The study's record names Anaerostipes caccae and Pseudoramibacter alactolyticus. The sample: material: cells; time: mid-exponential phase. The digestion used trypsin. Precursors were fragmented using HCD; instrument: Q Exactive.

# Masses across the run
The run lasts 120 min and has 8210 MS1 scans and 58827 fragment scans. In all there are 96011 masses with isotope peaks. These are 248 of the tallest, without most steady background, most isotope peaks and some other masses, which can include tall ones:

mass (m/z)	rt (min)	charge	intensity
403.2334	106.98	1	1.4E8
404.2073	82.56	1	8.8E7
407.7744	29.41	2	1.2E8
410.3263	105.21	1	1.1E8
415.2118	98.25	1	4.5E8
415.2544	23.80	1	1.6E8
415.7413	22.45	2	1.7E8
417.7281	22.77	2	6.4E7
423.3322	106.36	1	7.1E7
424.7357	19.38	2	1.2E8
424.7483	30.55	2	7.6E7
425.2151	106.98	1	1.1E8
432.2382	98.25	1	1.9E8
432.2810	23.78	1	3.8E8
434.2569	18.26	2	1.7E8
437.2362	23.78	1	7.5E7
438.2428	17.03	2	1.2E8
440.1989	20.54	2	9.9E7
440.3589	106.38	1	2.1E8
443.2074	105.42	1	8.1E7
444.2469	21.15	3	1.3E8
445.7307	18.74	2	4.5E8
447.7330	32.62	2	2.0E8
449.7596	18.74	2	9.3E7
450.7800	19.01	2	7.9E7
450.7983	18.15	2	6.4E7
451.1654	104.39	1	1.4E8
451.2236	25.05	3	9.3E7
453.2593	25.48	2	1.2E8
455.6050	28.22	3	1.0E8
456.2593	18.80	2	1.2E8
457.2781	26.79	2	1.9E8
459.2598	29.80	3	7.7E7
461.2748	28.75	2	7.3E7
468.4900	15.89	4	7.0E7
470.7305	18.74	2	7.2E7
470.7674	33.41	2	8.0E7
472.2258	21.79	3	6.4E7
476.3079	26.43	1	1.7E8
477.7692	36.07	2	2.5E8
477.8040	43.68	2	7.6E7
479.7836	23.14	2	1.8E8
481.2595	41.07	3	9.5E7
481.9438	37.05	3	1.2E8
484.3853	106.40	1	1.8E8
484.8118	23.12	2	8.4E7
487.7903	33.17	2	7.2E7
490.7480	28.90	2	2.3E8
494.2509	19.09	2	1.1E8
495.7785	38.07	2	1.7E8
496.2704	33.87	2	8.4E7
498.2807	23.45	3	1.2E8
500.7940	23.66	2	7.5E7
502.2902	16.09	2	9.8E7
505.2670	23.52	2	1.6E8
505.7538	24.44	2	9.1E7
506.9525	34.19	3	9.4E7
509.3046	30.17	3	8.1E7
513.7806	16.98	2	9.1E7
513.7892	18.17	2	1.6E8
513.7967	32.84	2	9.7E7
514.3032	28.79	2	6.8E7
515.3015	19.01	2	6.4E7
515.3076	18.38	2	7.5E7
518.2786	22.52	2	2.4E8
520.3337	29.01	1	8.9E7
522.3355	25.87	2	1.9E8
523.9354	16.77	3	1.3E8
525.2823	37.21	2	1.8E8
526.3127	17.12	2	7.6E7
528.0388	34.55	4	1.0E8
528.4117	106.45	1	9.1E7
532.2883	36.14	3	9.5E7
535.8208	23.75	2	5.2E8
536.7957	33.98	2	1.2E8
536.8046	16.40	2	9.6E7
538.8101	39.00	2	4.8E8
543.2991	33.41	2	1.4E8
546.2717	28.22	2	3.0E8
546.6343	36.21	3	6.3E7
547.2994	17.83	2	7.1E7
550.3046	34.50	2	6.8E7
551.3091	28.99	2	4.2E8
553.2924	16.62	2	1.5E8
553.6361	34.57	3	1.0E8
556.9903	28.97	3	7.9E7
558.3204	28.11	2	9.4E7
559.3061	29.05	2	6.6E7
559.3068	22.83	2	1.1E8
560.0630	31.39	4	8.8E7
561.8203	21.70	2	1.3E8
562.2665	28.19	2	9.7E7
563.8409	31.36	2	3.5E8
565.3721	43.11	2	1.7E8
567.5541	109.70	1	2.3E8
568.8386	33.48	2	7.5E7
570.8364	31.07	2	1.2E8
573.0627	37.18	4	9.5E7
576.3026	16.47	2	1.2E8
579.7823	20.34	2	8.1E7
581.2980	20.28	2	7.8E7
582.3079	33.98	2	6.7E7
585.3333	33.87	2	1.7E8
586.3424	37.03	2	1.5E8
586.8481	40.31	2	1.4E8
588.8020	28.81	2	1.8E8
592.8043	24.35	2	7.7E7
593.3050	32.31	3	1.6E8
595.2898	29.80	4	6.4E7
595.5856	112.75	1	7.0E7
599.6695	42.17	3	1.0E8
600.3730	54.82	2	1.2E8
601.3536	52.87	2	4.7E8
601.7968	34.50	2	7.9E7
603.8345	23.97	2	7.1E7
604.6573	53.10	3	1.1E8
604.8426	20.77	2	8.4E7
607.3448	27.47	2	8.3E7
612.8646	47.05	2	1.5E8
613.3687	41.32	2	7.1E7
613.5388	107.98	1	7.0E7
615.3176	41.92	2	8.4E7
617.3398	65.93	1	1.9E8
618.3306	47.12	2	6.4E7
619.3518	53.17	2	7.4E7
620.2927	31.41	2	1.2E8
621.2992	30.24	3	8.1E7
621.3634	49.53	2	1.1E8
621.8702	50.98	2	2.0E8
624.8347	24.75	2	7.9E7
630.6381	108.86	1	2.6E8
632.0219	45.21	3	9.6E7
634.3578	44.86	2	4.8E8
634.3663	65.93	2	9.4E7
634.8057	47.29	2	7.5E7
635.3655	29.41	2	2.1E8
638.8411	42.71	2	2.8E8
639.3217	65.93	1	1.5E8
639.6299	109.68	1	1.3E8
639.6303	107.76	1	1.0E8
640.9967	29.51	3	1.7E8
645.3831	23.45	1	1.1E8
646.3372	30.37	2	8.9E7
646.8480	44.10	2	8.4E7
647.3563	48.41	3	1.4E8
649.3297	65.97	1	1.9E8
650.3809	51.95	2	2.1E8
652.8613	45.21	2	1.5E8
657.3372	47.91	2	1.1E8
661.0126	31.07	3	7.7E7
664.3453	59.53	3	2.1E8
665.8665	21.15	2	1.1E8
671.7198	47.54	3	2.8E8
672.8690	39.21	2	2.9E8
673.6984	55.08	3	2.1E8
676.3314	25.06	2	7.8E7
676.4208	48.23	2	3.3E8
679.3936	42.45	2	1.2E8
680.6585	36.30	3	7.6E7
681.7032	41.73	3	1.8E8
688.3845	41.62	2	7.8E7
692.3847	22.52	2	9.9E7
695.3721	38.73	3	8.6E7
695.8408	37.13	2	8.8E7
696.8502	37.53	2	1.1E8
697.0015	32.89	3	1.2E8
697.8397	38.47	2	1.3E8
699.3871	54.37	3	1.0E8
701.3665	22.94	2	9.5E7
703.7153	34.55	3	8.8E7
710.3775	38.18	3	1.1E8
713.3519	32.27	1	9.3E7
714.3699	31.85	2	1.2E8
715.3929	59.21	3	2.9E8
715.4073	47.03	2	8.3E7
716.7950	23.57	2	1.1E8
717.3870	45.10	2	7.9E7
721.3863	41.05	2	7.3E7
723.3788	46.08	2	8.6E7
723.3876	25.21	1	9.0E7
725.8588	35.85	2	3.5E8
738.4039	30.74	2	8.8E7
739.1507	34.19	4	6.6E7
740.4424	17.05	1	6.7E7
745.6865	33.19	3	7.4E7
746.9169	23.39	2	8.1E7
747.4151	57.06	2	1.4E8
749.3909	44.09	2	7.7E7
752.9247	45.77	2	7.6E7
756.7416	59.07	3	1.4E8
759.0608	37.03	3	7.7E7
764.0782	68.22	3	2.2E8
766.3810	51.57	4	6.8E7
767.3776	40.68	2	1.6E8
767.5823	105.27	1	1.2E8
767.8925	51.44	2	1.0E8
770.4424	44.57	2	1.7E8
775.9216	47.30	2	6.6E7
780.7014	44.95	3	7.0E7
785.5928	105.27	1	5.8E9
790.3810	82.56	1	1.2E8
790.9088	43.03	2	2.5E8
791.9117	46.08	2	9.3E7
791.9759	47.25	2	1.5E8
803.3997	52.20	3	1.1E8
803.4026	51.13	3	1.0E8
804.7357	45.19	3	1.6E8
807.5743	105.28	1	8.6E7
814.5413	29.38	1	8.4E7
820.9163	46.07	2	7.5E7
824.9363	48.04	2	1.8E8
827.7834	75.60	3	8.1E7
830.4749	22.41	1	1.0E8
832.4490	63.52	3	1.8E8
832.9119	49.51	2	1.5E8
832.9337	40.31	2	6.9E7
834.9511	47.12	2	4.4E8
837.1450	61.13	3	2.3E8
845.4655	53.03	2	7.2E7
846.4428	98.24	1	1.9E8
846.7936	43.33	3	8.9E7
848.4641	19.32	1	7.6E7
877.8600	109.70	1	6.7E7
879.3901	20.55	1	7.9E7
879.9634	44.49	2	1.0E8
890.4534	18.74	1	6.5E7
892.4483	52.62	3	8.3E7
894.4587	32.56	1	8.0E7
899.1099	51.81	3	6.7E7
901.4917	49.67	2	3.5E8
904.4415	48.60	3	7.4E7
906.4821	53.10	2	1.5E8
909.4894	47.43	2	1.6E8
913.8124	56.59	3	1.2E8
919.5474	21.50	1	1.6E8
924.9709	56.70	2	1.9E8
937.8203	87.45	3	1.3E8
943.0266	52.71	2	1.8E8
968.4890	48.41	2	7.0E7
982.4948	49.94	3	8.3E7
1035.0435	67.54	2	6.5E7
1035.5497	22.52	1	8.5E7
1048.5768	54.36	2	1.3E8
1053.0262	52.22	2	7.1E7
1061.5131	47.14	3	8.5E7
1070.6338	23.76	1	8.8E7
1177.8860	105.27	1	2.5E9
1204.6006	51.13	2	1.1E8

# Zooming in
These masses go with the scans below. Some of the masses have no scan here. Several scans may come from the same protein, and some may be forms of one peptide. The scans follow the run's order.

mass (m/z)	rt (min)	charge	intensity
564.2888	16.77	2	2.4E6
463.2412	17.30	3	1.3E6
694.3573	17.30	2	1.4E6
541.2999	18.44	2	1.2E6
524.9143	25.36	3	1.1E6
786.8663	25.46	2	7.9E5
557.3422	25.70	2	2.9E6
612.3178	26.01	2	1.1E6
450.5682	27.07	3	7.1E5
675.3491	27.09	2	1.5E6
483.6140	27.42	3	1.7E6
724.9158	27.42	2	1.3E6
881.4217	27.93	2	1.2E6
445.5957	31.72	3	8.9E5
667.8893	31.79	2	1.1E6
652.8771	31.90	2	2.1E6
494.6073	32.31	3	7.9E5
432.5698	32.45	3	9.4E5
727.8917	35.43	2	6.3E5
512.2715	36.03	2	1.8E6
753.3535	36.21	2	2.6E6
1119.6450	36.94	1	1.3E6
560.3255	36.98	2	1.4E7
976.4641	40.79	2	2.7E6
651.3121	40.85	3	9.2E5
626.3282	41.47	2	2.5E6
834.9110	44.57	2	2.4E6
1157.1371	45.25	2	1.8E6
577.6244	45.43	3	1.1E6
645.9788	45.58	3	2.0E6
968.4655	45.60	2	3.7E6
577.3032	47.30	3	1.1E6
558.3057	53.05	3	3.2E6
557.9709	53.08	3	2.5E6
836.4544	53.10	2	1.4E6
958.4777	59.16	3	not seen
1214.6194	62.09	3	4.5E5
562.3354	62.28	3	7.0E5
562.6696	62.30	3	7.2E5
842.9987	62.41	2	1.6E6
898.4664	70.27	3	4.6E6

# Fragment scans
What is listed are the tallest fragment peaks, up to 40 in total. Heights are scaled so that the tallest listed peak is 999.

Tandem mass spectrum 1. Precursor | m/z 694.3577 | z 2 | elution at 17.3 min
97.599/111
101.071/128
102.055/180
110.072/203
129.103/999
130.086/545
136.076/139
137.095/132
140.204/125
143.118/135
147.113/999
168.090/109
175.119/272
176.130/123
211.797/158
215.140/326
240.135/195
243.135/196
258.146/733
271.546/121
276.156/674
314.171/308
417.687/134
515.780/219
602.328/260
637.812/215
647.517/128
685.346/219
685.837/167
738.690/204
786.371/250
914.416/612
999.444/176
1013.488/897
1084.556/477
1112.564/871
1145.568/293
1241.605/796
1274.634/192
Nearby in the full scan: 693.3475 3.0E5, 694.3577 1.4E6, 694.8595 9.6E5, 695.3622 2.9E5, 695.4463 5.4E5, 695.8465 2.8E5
Assignments: {"y1+": 147.113, "y2+": 276.156, "y9++": 515.780, "y10+": 1145.568, "y11+": 1274.634, "y11++": 637.812, "b2+": 243.135, "b8+": 914.416, "b9+": 1013.488, "b10+": 1112.564, "b11+": 1241.605, "y1-H2O+": 129.103, "y1-NH3+": 130.086, "y2-H2O+": 258.146, "a2+": 215.140, "precursor-H2O++": 685.346, "precursor-NH3++": 685.837, "immonium E": 102.055}
Leading candidate: IEDEARAEVVEK
ID confidence: near certain, 99%
Source protein: Small ribosomal subunit protein bS6 (rpsF, B0MFR1, Anaerostipes caccae)

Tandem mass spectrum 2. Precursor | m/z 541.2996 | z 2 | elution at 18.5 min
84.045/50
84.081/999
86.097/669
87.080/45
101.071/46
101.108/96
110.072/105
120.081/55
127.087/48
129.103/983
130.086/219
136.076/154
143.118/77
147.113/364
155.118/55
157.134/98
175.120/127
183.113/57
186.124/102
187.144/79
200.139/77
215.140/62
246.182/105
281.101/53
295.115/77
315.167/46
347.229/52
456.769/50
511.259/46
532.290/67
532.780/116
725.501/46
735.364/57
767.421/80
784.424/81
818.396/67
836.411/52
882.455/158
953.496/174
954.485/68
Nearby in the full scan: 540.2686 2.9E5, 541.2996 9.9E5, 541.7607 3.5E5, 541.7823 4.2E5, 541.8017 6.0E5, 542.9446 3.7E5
Assignments: {"y1+": 147.113, "y2+": 246.182, "y3+": 347.229, "y7+": 767.421, "y8+": 882.455, "y9+": 953.496, "b2+": 200.139, "b3+": 315.167, "b7+": 735.364, "b8+": 836.411, "y1-H2O+": 129.103, "y1-NH3+": 130.086, "b2-NH3+": 183.113, "b8-H2O+": 818.396, "a1+": 101.108, "precursor-H2O++": 532.290, "precursor-NH3++": 532.780, "internal-LT-CO": 187.144, "internal-LT": 215.140, "immonium K-NH3": 84.081, "immonium L/I": 86.097, "immonium Y": 136.076}
Leading candidate: KADGYSLTVK
ID confidence: near certain, 99%
Source protein: ErfK/YbiS/YcfS/YnhG (ANACAC_01150, B0MC59, Anaerostipes caccae)

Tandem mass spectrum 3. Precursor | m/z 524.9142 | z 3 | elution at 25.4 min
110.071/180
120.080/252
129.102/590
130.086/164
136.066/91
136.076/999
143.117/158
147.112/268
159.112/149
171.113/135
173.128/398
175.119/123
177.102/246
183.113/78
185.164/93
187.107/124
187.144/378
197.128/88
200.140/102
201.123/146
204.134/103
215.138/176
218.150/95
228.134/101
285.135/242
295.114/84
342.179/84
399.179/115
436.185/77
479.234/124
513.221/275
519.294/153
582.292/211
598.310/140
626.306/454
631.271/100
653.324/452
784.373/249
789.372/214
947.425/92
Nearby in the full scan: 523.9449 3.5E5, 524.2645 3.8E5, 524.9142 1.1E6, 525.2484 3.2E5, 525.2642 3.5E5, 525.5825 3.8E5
Assignments: {"y1+": 147.112, "y2+": 218.150, "y5+": 582.292, "y6+": 653.324, "y7+": 784.373, "y8+": 947.425, "b2+": 285.135, "b3+": 399.179, "b4+": 513.221, "b5+": 626.306, "b6+": 789.372, "y1-H2O+": 129.102, "y1-NH3+": 130.086, "y2-H2O+": 200.140, "y2-NH3+": 201.123, "a5+": 598.310, "internal-NL": 228.134, "internal-YM": 295.114, "internal-NNL": 342.179, "internal-ASNY": 436.185, "internal-HNNL": 479.234, "immonium H": 110.071, "immonium F": 120.080, "immonium Y": 136.076}
Leading candidate: FHNNLYMASNYAK
ID confidence: near certain, 99%
Source protein: CRISPR-associated regulatory protein, DevR family (cst2, B0MFZ8, Anaerostipes caccae)

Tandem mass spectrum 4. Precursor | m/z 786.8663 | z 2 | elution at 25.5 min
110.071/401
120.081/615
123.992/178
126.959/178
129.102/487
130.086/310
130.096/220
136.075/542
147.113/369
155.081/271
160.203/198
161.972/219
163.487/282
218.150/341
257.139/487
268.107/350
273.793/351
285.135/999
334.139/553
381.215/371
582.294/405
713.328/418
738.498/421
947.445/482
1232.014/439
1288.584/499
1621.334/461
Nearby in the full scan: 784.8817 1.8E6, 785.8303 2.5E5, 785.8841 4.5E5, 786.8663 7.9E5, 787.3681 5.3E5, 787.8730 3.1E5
The same neutral mass as scan 3, at another charge and at about the same time. Recurring here: that scan's b2+, y1+, y2+, y5+ and y8+.
Assignments: {"y1+": 147.113, "y2+": 218.150, "y3+": 381.215, "y5+": 582.294, "y8+": 947.445, "y11+": 1288.584, "y12++": 713.328, "b2+": 285.135, "y1-H2O+": 129.102, "y1-NH3+": 130.086, "a2+": 257.139, "immonium H": 110.071, "immonium F": 120.081, "immonium Y": 136.075}
Leading candidate: FHNNLYMASNYAK
ID confidence: near certain, 99%
Source protein: CRISPR-associated regulatory protein, DevR family (cst2, B0MFZ8, Anaerostipes caccae)

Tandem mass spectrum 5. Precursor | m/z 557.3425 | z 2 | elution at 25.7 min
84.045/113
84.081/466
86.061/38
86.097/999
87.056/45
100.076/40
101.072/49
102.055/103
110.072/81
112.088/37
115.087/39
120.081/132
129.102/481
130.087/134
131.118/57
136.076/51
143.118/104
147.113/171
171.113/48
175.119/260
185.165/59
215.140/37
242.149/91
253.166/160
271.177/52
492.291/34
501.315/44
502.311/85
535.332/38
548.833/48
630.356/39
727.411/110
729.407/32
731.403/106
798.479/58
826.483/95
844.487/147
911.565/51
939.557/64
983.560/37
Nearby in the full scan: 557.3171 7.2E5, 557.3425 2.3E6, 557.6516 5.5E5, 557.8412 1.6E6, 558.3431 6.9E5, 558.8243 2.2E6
Assignments: {"y1+": 175.119, "y4+": 501.315, "y5+": 630.356, "y6+": 731.403, "y7+": 844.487, "b6+": 727.411, "b7+": 826.483, "b8+": 939.557, "y2-NH3+": 271.177, "y8-NH3+": 983.560, "b2-NH3+": 253.166, "a7+": 798.479, "a8+": 911.565, "precursor-NH3++": 548.833, "internal-IT": 215.140, "immonium E-H2O": 84.045, "immonium L/I": 86.097, "immonium N": 87.056, "immonium E": 102.055, "immonium R-NH3": 112.088}
Leading candidate: LRITENVLR
ID confidence: near certain, 99%
Source protein: Small ribosomal subunit protein bS6 (rpsF, B0MFR1, Anaerostipes caccae)

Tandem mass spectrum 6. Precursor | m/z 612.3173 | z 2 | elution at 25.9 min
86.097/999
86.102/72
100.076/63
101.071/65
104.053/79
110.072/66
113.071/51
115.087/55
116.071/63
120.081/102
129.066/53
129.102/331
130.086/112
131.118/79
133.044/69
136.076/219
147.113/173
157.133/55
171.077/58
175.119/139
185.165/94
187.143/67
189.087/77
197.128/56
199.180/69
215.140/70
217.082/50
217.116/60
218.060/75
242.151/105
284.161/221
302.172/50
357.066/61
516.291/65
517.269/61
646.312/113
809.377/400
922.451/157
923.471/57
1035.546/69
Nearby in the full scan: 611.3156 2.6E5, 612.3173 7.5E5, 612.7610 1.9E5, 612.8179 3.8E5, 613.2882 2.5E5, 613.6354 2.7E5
Assignments: {"y1+": 175.119, "y4+": 517.269, "y5+": 646.312, "y6+": 809.377, "y7+": 922.451, "y8+": 1035.546, "b2+": 189.087, "b3+": 302.172, "b2-H2O+": 171.077, "b3-H2O+": 284.161, "internal-TL-CO": 187.143, "internal-TL-H2O": 197.128, "internal-TL": 215.140, "immonium L/I": 86.097, "immonium Y": 136.076}
Leading candidate: STLLYEENVR
ID confidence: near certain, 99%
Source protein: Ketose-bisphosphate aldolase (ANACAC_03436, B0MII1, Anaerostipes caccae)

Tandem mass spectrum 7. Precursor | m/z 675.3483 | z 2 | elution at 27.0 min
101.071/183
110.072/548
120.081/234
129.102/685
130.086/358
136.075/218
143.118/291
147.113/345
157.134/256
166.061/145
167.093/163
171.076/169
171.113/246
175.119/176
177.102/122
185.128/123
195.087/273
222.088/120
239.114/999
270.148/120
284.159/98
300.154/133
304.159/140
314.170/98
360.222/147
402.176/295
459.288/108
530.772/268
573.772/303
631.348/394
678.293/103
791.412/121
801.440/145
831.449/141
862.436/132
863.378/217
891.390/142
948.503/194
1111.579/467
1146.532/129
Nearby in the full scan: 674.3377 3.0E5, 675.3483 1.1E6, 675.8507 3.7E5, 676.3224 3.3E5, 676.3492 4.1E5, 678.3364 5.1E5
Assignments: {"y1+": 147.113, "y3+": 360.222, "y4+": 459.288, "y7+": 801.440, "y8+": 948.503, "y9+": 1111.579, "b2+": 239.114, "b3+": 402.176, "b5+": 678.293, "b7+": 891.390, "y1-H2O+": 129.102, "y1-NH3+": 130.086, "immonium H": 110.072, "immonium F": 120.081, "immonium Y": 136.075}
Leading candidate: THYFENVVNVK
ID confidence: near certain, 99%
Source protein: CRISPR-associated regulatory protein, DevR family (cst2, B0MFZ8, Anaerostipes caccae)

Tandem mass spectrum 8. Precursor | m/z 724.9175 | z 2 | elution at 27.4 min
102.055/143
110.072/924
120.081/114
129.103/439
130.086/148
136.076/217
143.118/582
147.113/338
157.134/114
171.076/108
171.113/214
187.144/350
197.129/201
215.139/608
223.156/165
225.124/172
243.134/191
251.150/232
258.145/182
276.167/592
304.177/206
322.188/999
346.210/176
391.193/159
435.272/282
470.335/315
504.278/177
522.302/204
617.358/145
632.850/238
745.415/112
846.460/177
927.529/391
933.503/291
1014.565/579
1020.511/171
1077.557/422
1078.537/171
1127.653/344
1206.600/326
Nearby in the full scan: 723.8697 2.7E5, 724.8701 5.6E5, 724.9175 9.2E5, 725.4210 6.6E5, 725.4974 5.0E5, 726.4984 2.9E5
Assignments: {"y1+": 147.113, "y3+": 346.210, "y9+": 927.529, "y10+": 1014.565, "y11+": 1127.653, "y12++": 632.850, "b3+": 322.188, "b4+": 435.272, "b5+": 522.302, "y1-H2O+": 129.103, "y1-NH3+": 130.086, "y2-NH3+": 258.145, "b3-H2O+": 304.177, "a2+": 157.134, "internal-IH-CO": 223.156, "internal-IH": 251.150, "immonium H": 110.072}
Leading candidate: AIHISPGNSLIAQK
ID confidence: very likely, 90%
Source protein: TIGR00266 family protein (HMP0721_0208, E6MDX5, Pseudoramibacter alactolyticus)
Likely co-fragmented peptide: ELEGSSTQLLDTR/2 at m/z 724.87, with b2+ 243.134, y2+ 276.167, y3+ 391.193, y4+ 504.278, y8+ 933.503, y10+ 1077.557, y11+ 1206.600

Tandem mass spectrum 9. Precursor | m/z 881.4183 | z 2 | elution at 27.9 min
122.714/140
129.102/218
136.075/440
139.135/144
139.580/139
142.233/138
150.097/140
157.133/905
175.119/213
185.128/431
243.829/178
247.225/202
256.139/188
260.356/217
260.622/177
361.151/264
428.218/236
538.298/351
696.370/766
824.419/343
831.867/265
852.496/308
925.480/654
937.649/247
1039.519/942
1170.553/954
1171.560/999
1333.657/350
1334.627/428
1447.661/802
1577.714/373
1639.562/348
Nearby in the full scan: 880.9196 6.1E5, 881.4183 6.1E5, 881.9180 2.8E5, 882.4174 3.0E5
Assignments: {"y1+": 175.119, "y4+": 538.298, "y6+": 696.370, "y7+": 824.419, "y8+": 925.480, "y9+": 1039.519, "y10+": 1170.553, "y13+": 1447.661, "b2+": 185.128, "b5+": 428.218, "a2+": 157.133, "immonium Y": 136.075, "y10+ 13C": 1171.560}
Leading candidate: ALEGGYMNTQGTTYVR at M+1
ID confidence: near certain, 99%
Source protein: CRISPR-associated regulatory protein, DevR family (cst2, B0MFZ8, Anaerostipes caccae)

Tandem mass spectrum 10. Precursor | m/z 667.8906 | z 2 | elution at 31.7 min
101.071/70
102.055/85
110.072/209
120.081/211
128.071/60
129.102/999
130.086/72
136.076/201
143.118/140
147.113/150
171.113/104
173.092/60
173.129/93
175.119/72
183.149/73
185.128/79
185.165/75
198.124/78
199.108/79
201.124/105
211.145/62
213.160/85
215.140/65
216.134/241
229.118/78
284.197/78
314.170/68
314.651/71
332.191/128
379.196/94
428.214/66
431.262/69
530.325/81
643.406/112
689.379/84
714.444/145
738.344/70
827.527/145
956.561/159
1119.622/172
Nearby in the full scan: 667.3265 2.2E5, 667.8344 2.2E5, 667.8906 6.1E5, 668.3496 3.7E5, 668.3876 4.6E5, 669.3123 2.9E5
Assignments: {"y1+": 147.113, "y3+": 332.191, "y4+": 431.262, "y5+": 530.325, "y6+": 643.406, "y7+": 714.444, "y8+": 827.527, "y9+": 956.561, "y10+": 1119.622, "b2+": 216.134, "b3+": 379.196, "y1-H2O+": 129.102, "y1-NH3+": 130.086, "y2-NH3+": 201.124, "b2-H2O+": 198.124, "b2-NH3+": 199.108, "internal-ALV": 284.197, "internal-ELA": 314.170, "immonium E": 102.055, "immonium Y": 136.076}
Leading candidate: SKYELALVVNAK
ID confidence: near certain, 99%
Source protein: Small ribosomal subunit protein bS6 (rpsF, B0MFR1, Anaerostipes caccae)

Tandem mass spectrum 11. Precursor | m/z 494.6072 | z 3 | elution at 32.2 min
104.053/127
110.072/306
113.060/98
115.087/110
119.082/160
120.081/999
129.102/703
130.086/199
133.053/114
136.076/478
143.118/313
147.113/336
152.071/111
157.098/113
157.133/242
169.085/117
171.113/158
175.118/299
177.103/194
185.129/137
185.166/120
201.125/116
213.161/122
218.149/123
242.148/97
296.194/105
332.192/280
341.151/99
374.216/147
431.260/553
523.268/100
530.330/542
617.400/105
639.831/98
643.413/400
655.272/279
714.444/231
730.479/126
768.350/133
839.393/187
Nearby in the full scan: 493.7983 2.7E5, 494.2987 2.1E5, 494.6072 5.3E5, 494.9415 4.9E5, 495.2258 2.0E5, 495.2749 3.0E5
Compared with scan 10, the neutral mass is about 147.03 Da heavier. The peaks in common include scan 10's y1+, y3+, y4+, y5+, y6+ and y7+.
Assignments: {"y1+": 147.113, "y2+": 218.149, "y3+": 332.192, "y4+": 431.260, "y5+": 530.330, "y6+": 643.413, "y7+": 714.444, "b5+": 655.272, "b6+": 768.350, "b7+": 839.393, "y1-H2O+": 129.102, "y1-NH3+": 130.086, "y2-NH3+": 201.125, "internal-LA-CO": 157.133, "internal-LA": 185.129, "internal-LV-CO": 185.166, "internal-LV": 213.161, "immonium M": 104.053, "immonium Y": 136.076}
Leading candidate: M(+15.99)SKYELALVVNAK
ID confidence: near certain, 99%
Source protein: Small ribosomal subunit protein bS6 (rpsF, B0MFR1, Anaerostipes caccae)

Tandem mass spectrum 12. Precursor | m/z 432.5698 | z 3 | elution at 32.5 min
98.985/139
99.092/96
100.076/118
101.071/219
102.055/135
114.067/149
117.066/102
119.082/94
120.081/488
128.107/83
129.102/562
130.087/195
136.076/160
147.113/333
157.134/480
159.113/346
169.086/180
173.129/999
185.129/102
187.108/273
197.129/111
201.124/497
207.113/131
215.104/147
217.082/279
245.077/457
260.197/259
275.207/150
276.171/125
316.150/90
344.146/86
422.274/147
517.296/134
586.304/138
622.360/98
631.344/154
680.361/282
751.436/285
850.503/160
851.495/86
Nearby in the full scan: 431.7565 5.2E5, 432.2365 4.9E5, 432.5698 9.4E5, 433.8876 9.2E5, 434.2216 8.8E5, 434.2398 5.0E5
Assignments: {"y1+": 147.113, "y2+": 275.207, "y3+": 422.274, "y6+": 751.436, "y7+": 850.503, "b2+": 201.124, "b3+": 316.150, "y1-H2O+": 129.102, "y1-NH3+": 130.087, "a2+": 173.129, "internal-VDE": 344.146, "immonium E": 102.055, "immonium F": 120.081}
Leading candidate: TVDEVTDIFKK at M+1
ID confidence: near certain, 99%
Source protein: ErfK/YbiS/YcfS/YnhG (ANACAC_01150, B0MC59, Anaerostipes caccae)

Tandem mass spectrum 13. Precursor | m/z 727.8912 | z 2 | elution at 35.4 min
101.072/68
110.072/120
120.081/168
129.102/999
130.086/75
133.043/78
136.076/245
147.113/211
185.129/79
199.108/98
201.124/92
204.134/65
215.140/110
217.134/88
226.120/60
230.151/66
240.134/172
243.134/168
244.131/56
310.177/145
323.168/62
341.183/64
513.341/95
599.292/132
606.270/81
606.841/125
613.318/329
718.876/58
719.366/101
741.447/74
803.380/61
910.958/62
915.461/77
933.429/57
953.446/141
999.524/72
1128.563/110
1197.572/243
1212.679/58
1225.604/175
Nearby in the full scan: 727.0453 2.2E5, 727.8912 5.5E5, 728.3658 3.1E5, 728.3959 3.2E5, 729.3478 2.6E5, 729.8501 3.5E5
Assignments: {"y1+": 147.113, "y2+": 310.177, "y8+": 999.524, "y9+": 1128.563, "y10++": 613.318, "b2+": 230.151, "y1-H2O+": 129.102, "y1-NH3+": 130.086, "precursor-H2O++": 718.876, "precursor-NH3++": 719.366, "immonium F": 120.081, "immonium C(cam)": 133.043, "immonium Y": 136.076}
Leading candidate: KTPEC(+57.02)VAFVLYK
ID confidence: very likely, 90%
Source protein: ErfK/YbiS/YcfS/YnhG (ANACAC_01150, B0MC59, Anaerostipes caccae)

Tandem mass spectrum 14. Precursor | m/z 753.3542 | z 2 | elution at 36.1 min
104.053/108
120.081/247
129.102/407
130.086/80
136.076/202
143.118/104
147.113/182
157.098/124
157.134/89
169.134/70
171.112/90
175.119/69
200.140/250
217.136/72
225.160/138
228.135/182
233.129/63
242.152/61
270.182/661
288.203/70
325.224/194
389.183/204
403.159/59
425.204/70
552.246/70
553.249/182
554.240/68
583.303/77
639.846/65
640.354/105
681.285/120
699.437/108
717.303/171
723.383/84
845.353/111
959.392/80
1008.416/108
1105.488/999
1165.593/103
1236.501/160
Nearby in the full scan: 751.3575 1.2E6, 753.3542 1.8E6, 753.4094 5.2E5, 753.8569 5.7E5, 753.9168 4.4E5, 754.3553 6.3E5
Assignments: {"y1+": 147.113, "y3+": 425.204, "y4+": 554.240, "y5+": 717.303, "y6+": 845.353, "y7+": 1008.416, "y8+": 1105.488, "y8++": 553.249, "y9+": 1236.501, "b2+": 157.098, "b3+": 270.182, "y1-NH3+": 130.086, "a2+": 129.102, "internal-GL-CO": 143.118, "internal-GL": 171.112, "internal-PYQ": 389.183, "internal-PYQY": 552.246, "internal-PYQYE": 681.285, "immonium M": 104.053, "immonium Y": 136.076}
Leading candidate: VGLMPYQYEYDK
ID confidence: near certain, 99%
Source protein: CRISPR-associated regulatory protein, DevR family (cst2, B0MFZ8, Anaerostipes caccae)

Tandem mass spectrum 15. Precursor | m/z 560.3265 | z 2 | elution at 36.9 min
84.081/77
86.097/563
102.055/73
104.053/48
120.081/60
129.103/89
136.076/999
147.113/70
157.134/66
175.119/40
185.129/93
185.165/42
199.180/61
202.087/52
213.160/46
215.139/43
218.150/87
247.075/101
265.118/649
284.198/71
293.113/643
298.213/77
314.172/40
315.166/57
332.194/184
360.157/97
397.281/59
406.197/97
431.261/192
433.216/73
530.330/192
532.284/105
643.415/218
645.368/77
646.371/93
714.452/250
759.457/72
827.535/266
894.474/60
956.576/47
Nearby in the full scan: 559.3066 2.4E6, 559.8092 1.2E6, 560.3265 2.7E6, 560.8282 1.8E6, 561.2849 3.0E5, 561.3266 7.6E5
Relative to scan 10, the neutral mass is about 215.13 Da lighter. Shared peaks include that scan's y1+, y3+, y4+, y5+, y6+, y7+, y8+ and y9+.
Assignments: {"y1+": 147.113, "y2+": 218.150, "y3+": 332.194, "y4+": 431.261, "y5+": 530.330, "y6+": 643.415, "y7+": 714.452, "y8+": 827.535, "y9+": 956.576, "b2+": 293.113, "b3+": 406.197, "y1-H2O+": 129.103, "y3-NH3+": 315.166, "a2+": 265.118, "internal-LA-CO": 157.134, "internal-LA": 185.129, "internal-LV-CO": 185.165, "internal-LV": 213.160, "internal-ALV": 284.198, "internal-LAL": 298.213, "internal-ELA": 314.172, "internal-LALV": 397.281, "immonium K-NH3": 84.081, "immonium L/I": 86.097, "immonium E": 102.055, "immonium Y": 136.076}
Leading candidate: YELALVVNAK
ID confidence: near certain, 99%
Source protein: Small ribosomal subunit protein bS6 (rpsF, B0MFR1, Anaerostipes caccae)
Likely co-fragmented peptide: MDILIVGSGGR/2 at m/z 559.31, with y1+ 175.119, b2+ 247.075, b3+ 360.157, y5+ 433.216, y6+ 532.284, y7+ 645.368

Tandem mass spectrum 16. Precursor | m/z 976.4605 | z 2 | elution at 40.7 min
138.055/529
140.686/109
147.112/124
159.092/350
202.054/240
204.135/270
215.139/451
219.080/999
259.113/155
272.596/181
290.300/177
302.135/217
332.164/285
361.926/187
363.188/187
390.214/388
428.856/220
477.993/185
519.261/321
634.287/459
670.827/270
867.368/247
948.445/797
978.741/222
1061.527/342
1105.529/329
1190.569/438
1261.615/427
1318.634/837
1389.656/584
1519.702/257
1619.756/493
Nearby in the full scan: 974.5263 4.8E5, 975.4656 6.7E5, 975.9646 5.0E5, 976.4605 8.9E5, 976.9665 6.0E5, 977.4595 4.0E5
Assignments: {"y1+": 147.112, "y2+": 204.135, "y3+": 390.214, "y4+": 519.261, "y5+": 634.287, "y8+": 948.445, "y9+": 1061.527, "y10+": 1190.569, "y11+": 1261.615, "y12+": 1318.634, "y13+": 1389.656, "y15+": 1619.756, "b2+": 219.080, "b3+": 332.164, "internal-IT": 215.139, "internal-TEA": 302.135, "immonium W": 159.092}
Leading candidate: AM(+15.99)ITEAGAEITNVDEWGK at M+1
ID confidence: near certain, 99%
Source protein: Small ribosomal subunit protein bS6 (rpsF, B0MFR1, Anaerostipes caccae)

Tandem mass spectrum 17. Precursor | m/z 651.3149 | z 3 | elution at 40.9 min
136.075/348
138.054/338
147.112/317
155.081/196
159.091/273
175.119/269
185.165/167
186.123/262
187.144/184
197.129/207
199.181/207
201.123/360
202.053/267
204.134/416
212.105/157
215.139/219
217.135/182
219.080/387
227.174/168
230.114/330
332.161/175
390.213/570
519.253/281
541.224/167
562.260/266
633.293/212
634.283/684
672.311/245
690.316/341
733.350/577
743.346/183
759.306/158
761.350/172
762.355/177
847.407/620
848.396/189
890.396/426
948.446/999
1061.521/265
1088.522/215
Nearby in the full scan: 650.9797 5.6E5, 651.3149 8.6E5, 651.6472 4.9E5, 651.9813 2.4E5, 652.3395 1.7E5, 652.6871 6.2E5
Assignments: {"y1+": 147.112, "y2+": 204.134, "y3+": 390.213, "y4+": 519.253, "y5+": 634.283, "y6+": 733.350, "y7+": 847.407, "y8+": 948.446, "y9+": 1061.521, "b2+": 219.080, "b3+": 332.161, "b5+": 562.260, "b6+": 633.293, "b7+": 690.316, "b8+": 761.350, "b9+": 890.396, "y2-H2O+": 186.123, "b2-CH4SO+": 155.081, "b7-H2O+": 672.311, "b8-H2O+": 743.346, "internal-IT-CO": 187.144, "internal-IT-H2O": 197.129, "internal-IT": 215.139, "immonium W": 159.091, "b8+ 13C": 762.355}
Leading candidate: AM(+15.99)ITEAGAEITNVDEWGK at M+1
ID confidence: near certain, 99%
Source protein: Small ribosomal subunit protein bS6 (rpsF, B0MFR1, Anaerostipes caccae)

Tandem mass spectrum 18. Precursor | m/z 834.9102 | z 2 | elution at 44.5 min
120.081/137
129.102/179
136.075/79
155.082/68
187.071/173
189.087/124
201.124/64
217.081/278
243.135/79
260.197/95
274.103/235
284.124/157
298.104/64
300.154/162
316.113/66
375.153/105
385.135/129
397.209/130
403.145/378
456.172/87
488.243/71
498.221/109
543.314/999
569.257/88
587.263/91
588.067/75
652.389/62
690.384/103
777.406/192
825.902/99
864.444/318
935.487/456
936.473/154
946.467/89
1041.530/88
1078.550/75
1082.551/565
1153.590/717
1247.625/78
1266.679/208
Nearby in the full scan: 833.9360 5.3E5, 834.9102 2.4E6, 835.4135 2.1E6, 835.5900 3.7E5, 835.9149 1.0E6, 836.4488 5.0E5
Assignments: {"y2+": 260.197, "y5+": 543.314, "y6+": 690.384, "y7+": 777.406, "y8+": 864.444, "y9+": 935.487, "y10+": 1082.551, "y11+": 1153.590, "y12+": 1266.679, "b2+": 217.081, "b3+": 274.103, "b4+": 403.145, "b6+": 587.263, "y1-H2O+": 129.102, "b4-H2O+": 385.135, "b5-H2O+": 498.221, "b6-H2O+": 569.257, "a2+": 189.087, "a4+": 375.153, "precursor-H2O++": 825.902, "internal-PG": 155.082, "internal-EG": 187.071, "internal-EI": 243.135, "internal-PGE": 284.124, "internal-EGE-H2O": 298.104, "internal-GEI": 300.154, "internal-EGE": 316.113, "internal-PGEI": 397.209, "immonium F": 120.081}
Leading candidate: SEGEIAFASSFPGEIK
ID confidence: near certain, 99%
Source protein: TIGR00266 family protein (HMP0721_0208, E6MDX5, Pseudoramibacter alactolyticus)

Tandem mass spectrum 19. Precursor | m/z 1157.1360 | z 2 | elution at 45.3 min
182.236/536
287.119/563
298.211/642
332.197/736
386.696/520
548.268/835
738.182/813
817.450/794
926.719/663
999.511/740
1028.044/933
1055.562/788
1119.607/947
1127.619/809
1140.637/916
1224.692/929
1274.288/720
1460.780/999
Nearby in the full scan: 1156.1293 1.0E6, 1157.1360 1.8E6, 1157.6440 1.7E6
Assignments: no assignments
Leading candidate: none found

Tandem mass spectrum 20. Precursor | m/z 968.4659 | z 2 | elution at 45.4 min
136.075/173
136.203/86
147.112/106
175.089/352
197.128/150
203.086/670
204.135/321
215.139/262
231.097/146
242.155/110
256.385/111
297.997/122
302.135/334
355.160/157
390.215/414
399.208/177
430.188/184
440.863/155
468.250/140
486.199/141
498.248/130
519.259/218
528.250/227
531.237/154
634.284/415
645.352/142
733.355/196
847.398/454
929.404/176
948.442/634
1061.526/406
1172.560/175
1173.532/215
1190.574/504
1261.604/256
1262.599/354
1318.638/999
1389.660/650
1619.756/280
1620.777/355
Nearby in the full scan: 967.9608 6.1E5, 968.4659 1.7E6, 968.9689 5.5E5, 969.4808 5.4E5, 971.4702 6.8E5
Assignments: {"y1+": 147.112, "y2+": 204.135, "y3+": 390.215, "y4+": 519.259, "y5+": 634.284, "y6+": 733.355, "y7+": 847.398, "y8+": 948.442, "y9+": 1061.526, "y10+": 1190.574, "y11+": 1261.604, "y12+": 1318.638, "y13+": 1389.660, "y15+": 1619.756, "b2+": 203.086, "y10-H2O+": 1172.560, "y10-NH3+": 1173.532, "b4-H2O+": 399.208, "b5-H2O+": 528.250, "a2+": 175.089, "internal-IT-H2O": 197.128, "internal-IT": 215.139, "internal-TE": 231.097, "internal-TEA": 302.135, "y11+ 13C": 1262.599}
Leading candidate: AMITEAGAEITNVDEWGK at M+1
ID confidence: near certain, 99%
Source protein: Small ribosomal subunit protein bS6 (rpsF, B0MFR1, Anaerostipes caccae)

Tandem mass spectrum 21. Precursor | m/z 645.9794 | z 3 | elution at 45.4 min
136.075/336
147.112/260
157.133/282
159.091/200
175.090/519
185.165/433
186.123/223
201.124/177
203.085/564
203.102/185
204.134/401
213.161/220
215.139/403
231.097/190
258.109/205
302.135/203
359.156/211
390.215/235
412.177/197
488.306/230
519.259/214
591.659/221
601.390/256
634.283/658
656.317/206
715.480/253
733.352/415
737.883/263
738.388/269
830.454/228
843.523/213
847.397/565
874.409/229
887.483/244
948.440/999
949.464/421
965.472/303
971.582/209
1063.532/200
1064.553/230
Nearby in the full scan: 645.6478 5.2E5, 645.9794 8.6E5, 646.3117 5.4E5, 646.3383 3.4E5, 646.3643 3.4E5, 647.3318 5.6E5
Assignments: {"y1+": 147.112, "y2+": 204.134, "y3+": 390.215, "y4+": 519.259, "y5+": 634.283, "y6+": 733.352, "y7+": 847.397, "y8+": 948.440, "b2+": 203.085, "b9+": 874.409, "y2-H2O+": 186.123, "b7-H2O+": 656.317, "a2+": 175.090, "internal-TE-CO": 203.102, "internal-IT": 215.139, "internal-TE": 231.097, "internal-EAG": 258.109, "internal-TEA": 302.135, "internal-TEAG": 359.156, "immonium W": 159.091}
Leading candidate: AMITEAGAEITNVDEWGK at M+1
ID confidence: near certain, 99%
Source protein: Small ribosomal subunit protein bS6 (rpsF, B0MFR1, Anaerostipes caccae)

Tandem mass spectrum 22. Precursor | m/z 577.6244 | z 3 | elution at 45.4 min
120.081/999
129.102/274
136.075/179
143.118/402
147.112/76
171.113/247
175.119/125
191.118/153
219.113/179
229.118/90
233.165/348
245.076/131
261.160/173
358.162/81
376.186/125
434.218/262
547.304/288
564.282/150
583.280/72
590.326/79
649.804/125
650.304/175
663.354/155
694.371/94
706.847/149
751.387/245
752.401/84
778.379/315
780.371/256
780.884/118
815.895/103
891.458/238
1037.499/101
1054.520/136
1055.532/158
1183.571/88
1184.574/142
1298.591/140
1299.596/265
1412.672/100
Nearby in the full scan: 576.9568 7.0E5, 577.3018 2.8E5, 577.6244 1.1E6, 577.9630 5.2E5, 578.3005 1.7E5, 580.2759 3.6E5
Assignments: {"y1+": 175.119, "y3+": 434.218, "y4+": 547.304, "y5+": 694.371, "y6+": 751.387, "b6+": 590.326, "b11+": 1037.499, "b12+": 1184.574, "immonium F": 120.081}
Leading candidate: KLGSGFFGGEGFIMQR
ID confidence: very likely, 90%
Source protein: TIGR00266 family protein (HMP0721_0208, E6MDX5, Pseudoramibacter alactolyticus)
Likely co-fragmented peptide: VAFLDEYLDVC(+57.02)KEK/3 at m/z 576.96, with y1+ 147.112, b2+ 171.113, y4+ 564.282, y6+ 778.379, y7+ 891.458, y8+ 1054.520, y9+ 1183.571, y10+ 1298.591

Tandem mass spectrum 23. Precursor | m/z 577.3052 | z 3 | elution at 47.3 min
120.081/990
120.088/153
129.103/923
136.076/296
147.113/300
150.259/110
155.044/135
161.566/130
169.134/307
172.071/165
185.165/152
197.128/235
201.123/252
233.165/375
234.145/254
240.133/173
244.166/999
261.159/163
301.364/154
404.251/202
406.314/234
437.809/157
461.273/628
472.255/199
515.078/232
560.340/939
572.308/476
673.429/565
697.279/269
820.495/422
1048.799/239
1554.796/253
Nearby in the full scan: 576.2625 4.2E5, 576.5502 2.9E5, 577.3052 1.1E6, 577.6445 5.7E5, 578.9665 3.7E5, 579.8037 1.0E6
Assignments: {"y1+": 147.113, "y2+": 234.145, "y4+": 404.251, "y5+": 461.273, "y6+": 560.340, "y7+": 673.429, "y8+": 820.495, "b2+": 172.071, "y1-H2O+": 129.103, "b2-NH3+": 155.044, "b7-NH3+": 697.279, "internal-PV-CO": 169.134, "internal-PV": 197.128, "internal-LS": 201.123, "internal-FI-CO": 233.165, "internal-FI": 261.159, "immonium F": 120.081}
Leading candidate: GNLDNAEPVFIVGGLSK
ID confidence: very likely, 90%
Source protein: CRISPR-associated regulatory protein, DevR family (cst2, B0MFZ8, Anaerostipes caccae)

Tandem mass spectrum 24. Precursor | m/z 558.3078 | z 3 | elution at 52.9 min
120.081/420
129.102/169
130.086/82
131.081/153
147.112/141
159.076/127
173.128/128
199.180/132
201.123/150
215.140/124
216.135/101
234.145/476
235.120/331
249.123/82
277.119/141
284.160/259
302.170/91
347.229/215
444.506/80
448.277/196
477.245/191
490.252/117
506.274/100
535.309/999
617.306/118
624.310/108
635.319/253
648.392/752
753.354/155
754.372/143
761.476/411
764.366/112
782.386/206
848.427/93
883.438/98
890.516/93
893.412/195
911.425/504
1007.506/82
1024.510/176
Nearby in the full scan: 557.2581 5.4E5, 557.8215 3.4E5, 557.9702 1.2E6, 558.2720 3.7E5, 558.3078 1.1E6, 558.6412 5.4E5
Assignments: {"y1+": 147.112, "y2+": 234.145, "y3+": 347.229, "y4+": 448.277, "y5+": 535.309, "y6+": 648.392, "y7+": 761.476, "y8+": 890.516, "b2+": 159.076, "b5+": 506.274, "b6+": 635.319, "b7+": 782.386, "b8+": 911.425, "b9+": 1024.510, "y1-H2O+": 129.102, "y1-NH3+": 130.086, "y2-H2O+": 216.135, "b6-H2O+": 617.306, "b7-H2O+": 764.366, "b8-H2O+": 893.412, "a2+": 131.081, "internal-LS-CO": 173.128, "internal-LS": 201.123, "internal-TL": 215.140, "internal-PH": 235.120, "internal-EF-CO": 249.123, "internal-EF": 277.119, "internal-LST-H2O": 284.160, "internal-LST": 302.170, "internal-PHLE": 477.245, "internal-PHLEF": 624.310, "internal-PHLEFE": 753.354, "immonium F": 120.081}
Leading candidate: GTPHLEFELLSTLSK at M+1
ID confidence: near certain, 99%
Source protein: Ketose-bisphosphate aldolase (ANACAC_03436, B0MII1, Anaerostipes caccae)

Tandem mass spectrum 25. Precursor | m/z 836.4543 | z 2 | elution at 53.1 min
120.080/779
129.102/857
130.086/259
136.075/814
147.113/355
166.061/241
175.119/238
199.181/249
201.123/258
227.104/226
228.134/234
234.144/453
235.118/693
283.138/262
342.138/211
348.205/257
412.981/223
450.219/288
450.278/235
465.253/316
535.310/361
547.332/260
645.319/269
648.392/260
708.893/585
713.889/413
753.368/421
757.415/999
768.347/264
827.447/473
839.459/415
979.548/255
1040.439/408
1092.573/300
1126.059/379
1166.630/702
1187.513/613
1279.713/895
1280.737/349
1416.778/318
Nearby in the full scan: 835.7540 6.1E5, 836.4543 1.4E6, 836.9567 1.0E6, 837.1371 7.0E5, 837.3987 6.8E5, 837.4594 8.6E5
Assignments: {"y1+": 147.113, "y2+": 234.144, "y5+": 535.310, "y6+": 648.392, "y10+": 1166.630, "y11+": 1279.713, "y12+": 1416.778, "y12++": 708.893, "y13++": 757.415, "y1-H2O+": 129.102, "y1-NH3+": 130.086, "a3+": 228.134, "precursor-H2O++": 827.447, "internal-LS": 201.123, "internal-PH": 235.118, "internal-PHL": 348.205, "immonium F": 120.080}
Leading candidate: GTPHLEFELLSTLSK
ID confidence: near certain, 99%
Source protein: Ketose-bisphosphate aldolase (ANACAC_03436, B0MII1, Anaerostipes caccae)

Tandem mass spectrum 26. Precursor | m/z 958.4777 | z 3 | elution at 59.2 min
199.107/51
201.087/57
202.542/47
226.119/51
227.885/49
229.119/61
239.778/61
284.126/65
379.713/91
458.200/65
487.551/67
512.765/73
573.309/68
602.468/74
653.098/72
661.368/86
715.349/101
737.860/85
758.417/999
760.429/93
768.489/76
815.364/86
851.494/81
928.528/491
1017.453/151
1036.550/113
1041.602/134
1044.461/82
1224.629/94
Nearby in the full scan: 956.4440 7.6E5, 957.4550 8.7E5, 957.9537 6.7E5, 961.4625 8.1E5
Assignments: no assignments
Leading candidate: no peptide assigned

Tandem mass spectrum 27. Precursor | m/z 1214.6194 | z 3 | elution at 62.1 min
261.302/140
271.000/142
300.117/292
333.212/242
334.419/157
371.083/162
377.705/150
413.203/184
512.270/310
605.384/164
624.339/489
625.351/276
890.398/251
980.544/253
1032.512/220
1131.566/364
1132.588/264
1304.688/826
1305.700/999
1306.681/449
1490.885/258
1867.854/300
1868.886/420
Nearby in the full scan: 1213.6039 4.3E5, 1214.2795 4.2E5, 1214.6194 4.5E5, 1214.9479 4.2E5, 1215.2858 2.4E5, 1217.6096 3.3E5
Assignments: no assignments
Leading candidate: unknown

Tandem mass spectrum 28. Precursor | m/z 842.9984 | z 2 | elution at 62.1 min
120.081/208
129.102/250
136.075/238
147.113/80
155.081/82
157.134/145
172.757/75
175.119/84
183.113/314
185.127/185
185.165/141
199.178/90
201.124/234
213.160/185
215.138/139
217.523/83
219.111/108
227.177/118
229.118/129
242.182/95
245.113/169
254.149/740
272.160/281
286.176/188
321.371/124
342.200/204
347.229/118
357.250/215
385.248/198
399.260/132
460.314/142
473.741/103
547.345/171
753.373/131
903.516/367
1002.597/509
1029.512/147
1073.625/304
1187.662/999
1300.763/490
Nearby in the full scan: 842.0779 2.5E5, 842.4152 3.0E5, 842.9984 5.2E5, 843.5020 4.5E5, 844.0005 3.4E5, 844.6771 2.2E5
Assignments: {"y1+": 147.113, "y3+": 347.229, "y4+": 460.314, "y5+": 547.345, "y8+": 903.516, "y9+": 1002.597, "y10+": 1073.625, "y11+": 1187.662, "y12+": 1300.763, "b2+": 201.124, "b3+": 272.160, "b4+": 385.248, "y1-H2O+": 129.102, "b2-H2O+": 183.113, "b3-H2O+": 254.149, "a4+": 357.250, "internal-AL-CO": 157.134, "internal-AL": 185.127, "internal-LT": 215.138, "internal-LL": 227.177, "internal-VE": 229.118, "internal-TAL": 286.176, "internal-TALL": 399.260}
Leading candidate: VTALLNAVENLSLTVK
ID confidence: near certain, 99%
Source protein: CRISPR-associated regulatory protein, DevR family (cst2, B0MFZ8, Anaerostipes caccae)

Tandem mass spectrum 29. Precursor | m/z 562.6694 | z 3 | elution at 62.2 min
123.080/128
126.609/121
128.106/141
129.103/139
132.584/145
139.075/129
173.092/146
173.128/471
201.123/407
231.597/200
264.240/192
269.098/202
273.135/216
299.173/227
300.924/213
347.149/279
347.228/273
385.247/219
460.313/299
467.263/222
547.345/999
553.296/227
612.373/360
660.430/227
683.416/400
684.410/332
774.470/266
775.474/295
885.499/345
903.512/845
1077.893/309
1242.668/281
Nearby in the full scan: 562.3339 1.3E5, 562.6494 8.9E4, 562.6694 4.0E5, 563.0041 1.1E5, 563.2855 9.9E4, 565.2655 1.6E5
Assignments: {"y3+": 347.228, "y4+": 460.313, "y5+": 547.345, "y6+": 660.430, "y7+": 774.470, "y8+": 903.512, "b2+": 201.123, "b4+": 385.247, "b6+": 612.373, "b7+": 683.416, "y1-H2O+": 129.103, "y8-H2O+": 885.499, "a2+": 173.128, "internal-TA": 173.092, "internal-LNA": 299.173, "y7+ 13C": 775.474}
Leading candidate: VTALLNAVENLSLTVK at M+1
ID confidence: near certain, 99%
Source protein: CRISPR-associated regulatory protein, DevR family (cst2, B0MFZ8, Anaerostipes caccae)

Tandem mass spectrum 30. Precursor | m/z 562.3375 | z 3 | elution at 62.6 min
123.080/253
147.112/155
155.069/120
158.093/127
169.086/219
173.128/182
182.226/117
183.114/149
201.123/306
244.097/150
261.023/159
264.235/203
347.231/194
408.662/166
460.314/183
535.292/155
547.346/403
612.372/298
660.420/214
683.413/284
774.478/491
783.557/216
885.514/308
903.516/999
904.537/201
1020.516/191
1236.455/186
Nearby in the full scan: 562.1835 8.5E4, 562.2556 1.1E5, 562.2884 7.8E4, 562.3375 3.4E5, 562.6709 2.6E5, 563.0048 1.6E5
Same neutral mass as scan 28, at another charge and at about the same time. The peaks in common include that scan's b2+, y1+, y3+, y4+, y5+ and y8+.
Assignments: {"y1+": 147.112, "y3+": 347.231, "y4+": 460.314, "y5+": 547.346, "y6+": 660.420, "y7+": 774.478, "y8+": 903.516, "b2+": 201.123, "b6+": 612.372, "b7+": 683.413, "y8-H2O+": 885.514, "b2-H2O+": 183.114, "a2+": 173.128}
Leading candidate: VTALLNAVENLSLTVK
ID confidence: very likely, 90%
Source protein: CRISPR-associated regulatory protein, DevR family (cst2, B0MFZ8, Anaerostipes caccae)

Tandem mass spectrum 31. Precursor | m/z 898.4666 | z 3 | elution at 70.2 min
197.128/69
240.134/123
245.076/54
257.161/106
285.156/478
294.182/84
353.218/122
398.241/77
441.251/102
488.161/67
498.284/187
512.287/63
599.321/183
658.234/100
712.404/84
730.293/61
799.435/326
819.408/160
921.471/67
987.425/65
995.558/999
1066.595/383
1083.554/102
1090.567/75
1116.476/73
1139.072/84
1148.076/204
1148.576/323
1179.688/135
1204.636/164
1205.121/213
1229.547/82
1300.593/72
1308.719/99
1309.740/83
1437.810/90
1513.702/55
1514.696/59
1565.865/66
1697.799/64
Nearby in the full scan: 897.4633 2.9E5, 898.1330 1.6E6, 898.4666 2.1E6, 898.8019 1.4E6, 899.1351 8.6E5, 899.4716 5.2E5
Assignments: {"y2+": 294.182, "y3+": 441.251, "y4+": 512.287, "y5+": 599.321, "y6+": 712.404, "y7+": 799.435, "y9+": 995.558, "y9++": 498.284, "y10+": 1066.595, "y11+": 1179.688, "y12+": 1308.719, "y14+": 1565.865, "y19++": 1083.554, "y20++": 1148.076, "b3+": 285.156, "b4+": 398.241, "b13+": 1513.702, "y20-H2O++": 1139.072, "a3+": 257.161, "internal-PV": 197.128, "internal-ED": 245.076, "internal-ENED": 488.161, "y20++ 13C": 1148.576, "b13+ 13C": 1514.696}
Leading candidate: GNLLENEDEIEKELAPVSISAFFK at M+1
ID confidence: near certain, 99%
Source protein: CRISPR-associated regulatory protein, DevR family (cst2, B0MFZ8, Anaerostipes caccae)

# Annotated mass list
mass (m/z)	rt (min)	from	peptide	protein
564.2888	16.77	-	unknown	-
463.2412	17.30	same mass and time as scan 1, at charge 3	IEDEARAEVVEK	rpsF
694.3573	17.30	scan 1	IEDEARAEVVEK	rpsF
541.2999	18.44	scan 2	KADGYSLTVK	ErfK/YbiS/YcfS/YnhG (B0MC59)
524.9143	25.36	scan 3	FHNNLYMASNYAK	cst2
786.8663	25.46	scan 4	FHNNLYMASNYAK	cst2
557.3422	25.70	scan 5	LRITENVLR	rpsF
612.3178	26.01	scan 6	STLLYEENVR	Ketose-bisphosphate aldolase (B0MII1)
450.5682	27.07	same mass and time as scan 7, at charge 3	THYFENVVNVK	cst2
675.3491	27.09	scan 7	THYFENVVNVK	cst2
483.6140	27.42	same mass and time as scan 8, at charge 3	AIHISPGNSLIAQK	TIGR00266 family protein (E6MDX5)
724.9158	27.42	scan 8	AIHISPGNSLIAQK	TIGR00266 family protein (E6MDX5)
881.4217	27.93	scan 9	ALEGGYMNTQGTTYVR at M+1	cst2
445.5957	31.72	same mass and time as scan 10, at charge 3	SKYELALVVNAK	rpsF
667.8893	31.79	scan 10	SKYELALVVNAK	rpsF
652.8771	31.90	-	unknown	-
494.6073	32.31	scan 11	M(+15.99)SKYELALVVNAK	rpsF
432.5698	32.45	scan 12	TVDEVTDIFKK at M+1	ErfK/YbiS/YcfS/YnhG (B0MC59)
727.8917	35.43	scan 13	KTPEC(+57.02)VAFVLYK	ErfK/YbiS/YcfS/YnhG (B0MC59)
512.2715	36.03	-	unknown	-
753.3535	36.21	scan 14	VGLMPYQYEYDK	cst2
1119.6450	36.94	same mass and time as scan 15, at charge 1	YELALVVNAK	rpsF
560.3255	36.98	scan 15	YELALVVNAK	rpsF
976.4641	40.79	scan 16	AM(+15.99)ITEAGAEITNVDEWGK at M+1	rpsF
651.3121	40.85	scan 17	AM(+15.99)ITEAGAEITNVDEWGK at M+1	rpsF
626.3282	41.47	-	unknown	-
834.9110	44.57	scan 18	SEGEIAFASSFPGEIK	TIGR00266 family protein (E6MDX5)
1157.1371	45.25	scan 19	unknown	-
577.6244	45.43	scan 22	KLGSGFFGGEGFIMQR	TIGR00266 family protein (E6MDX5)
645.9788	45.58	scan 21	AMITEAGAEITNVDEWGK at M+1	rpsF
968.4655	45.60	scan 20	AMITEAGAEITNVDEWGK at M+1	rpsF
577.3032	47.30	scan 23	GNLDNAEPVFIVGGLSK	cst2
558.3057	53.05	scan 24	GTPHLEFELLSTLSK at M+1	Ketose-bisphosphate aldolase (B0MII1)
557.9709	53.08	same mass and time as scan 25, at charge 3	GTPHLEFELLSTLSK	Ketose-bisphosphate aldolase (B0MII1)
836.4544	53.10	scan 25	GTPHLEFELLSTLSK	Ketose-bisphosphate aldolase (B0MII1)
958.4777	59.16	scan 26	unknown	-
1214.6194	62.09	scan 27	unknown	-
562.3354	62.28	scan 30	VTALLNAVENLSLTVK	cst2
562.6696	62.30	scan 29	VTALLNAVENLSLTVK at M+1	cst2
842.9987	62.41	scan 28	VTALLNAVENLSLTVK	cst2
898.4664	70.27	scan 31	GNLLENEDEIEKELAPVSISAFFK at M+1	cst2

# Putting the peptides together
- Scans 1, 5, 10, 11, 15, 16, 17, 20 and 21: 6 peptides of Small ribosomal subunit protein bS6 (rpsF, B0MFR1, Anaerostipes caccae). These scans cover residues 19-43, 46-63 and 97-105 of its 113 residues.
- Scans 2, 12 and 13: 3 peptides of ErfK/YbiS/YcfS/YnhG (ANACAC_01150, B0MC59, Anaerostipes caccae). These scans cover residues 49-69 and 375-386 of its 460 residues.
- Scans 3, 4, 7, 9, 14, 23, 28, 29, 30 and 31: 7 peptides of CRISPR-associated regulatory protein, DevR family (cst2, B0MFZ8, Anaerostipes caccae). These scans cover residues 83-98, 119-131, 144-155, 188-220, 223-233 and 258-281 of its 293 residues.
- Scans 6, 24 and 25: 2 peptides of Ketose-bisphosphate aldolase (ANACAC_03436, B0MII1, Anaerostipes caccae). These scans cover residues 148-157 and 225-239 of its 337 residues.
- Scans 8, 18 and 22: 3 peptides of TIGR00266 family protein (HMP0721_0208, E6MDX5, Pseudoramibacter alactolyticus). These scans cover residues 68-97 and 116-131 of its 224 residues.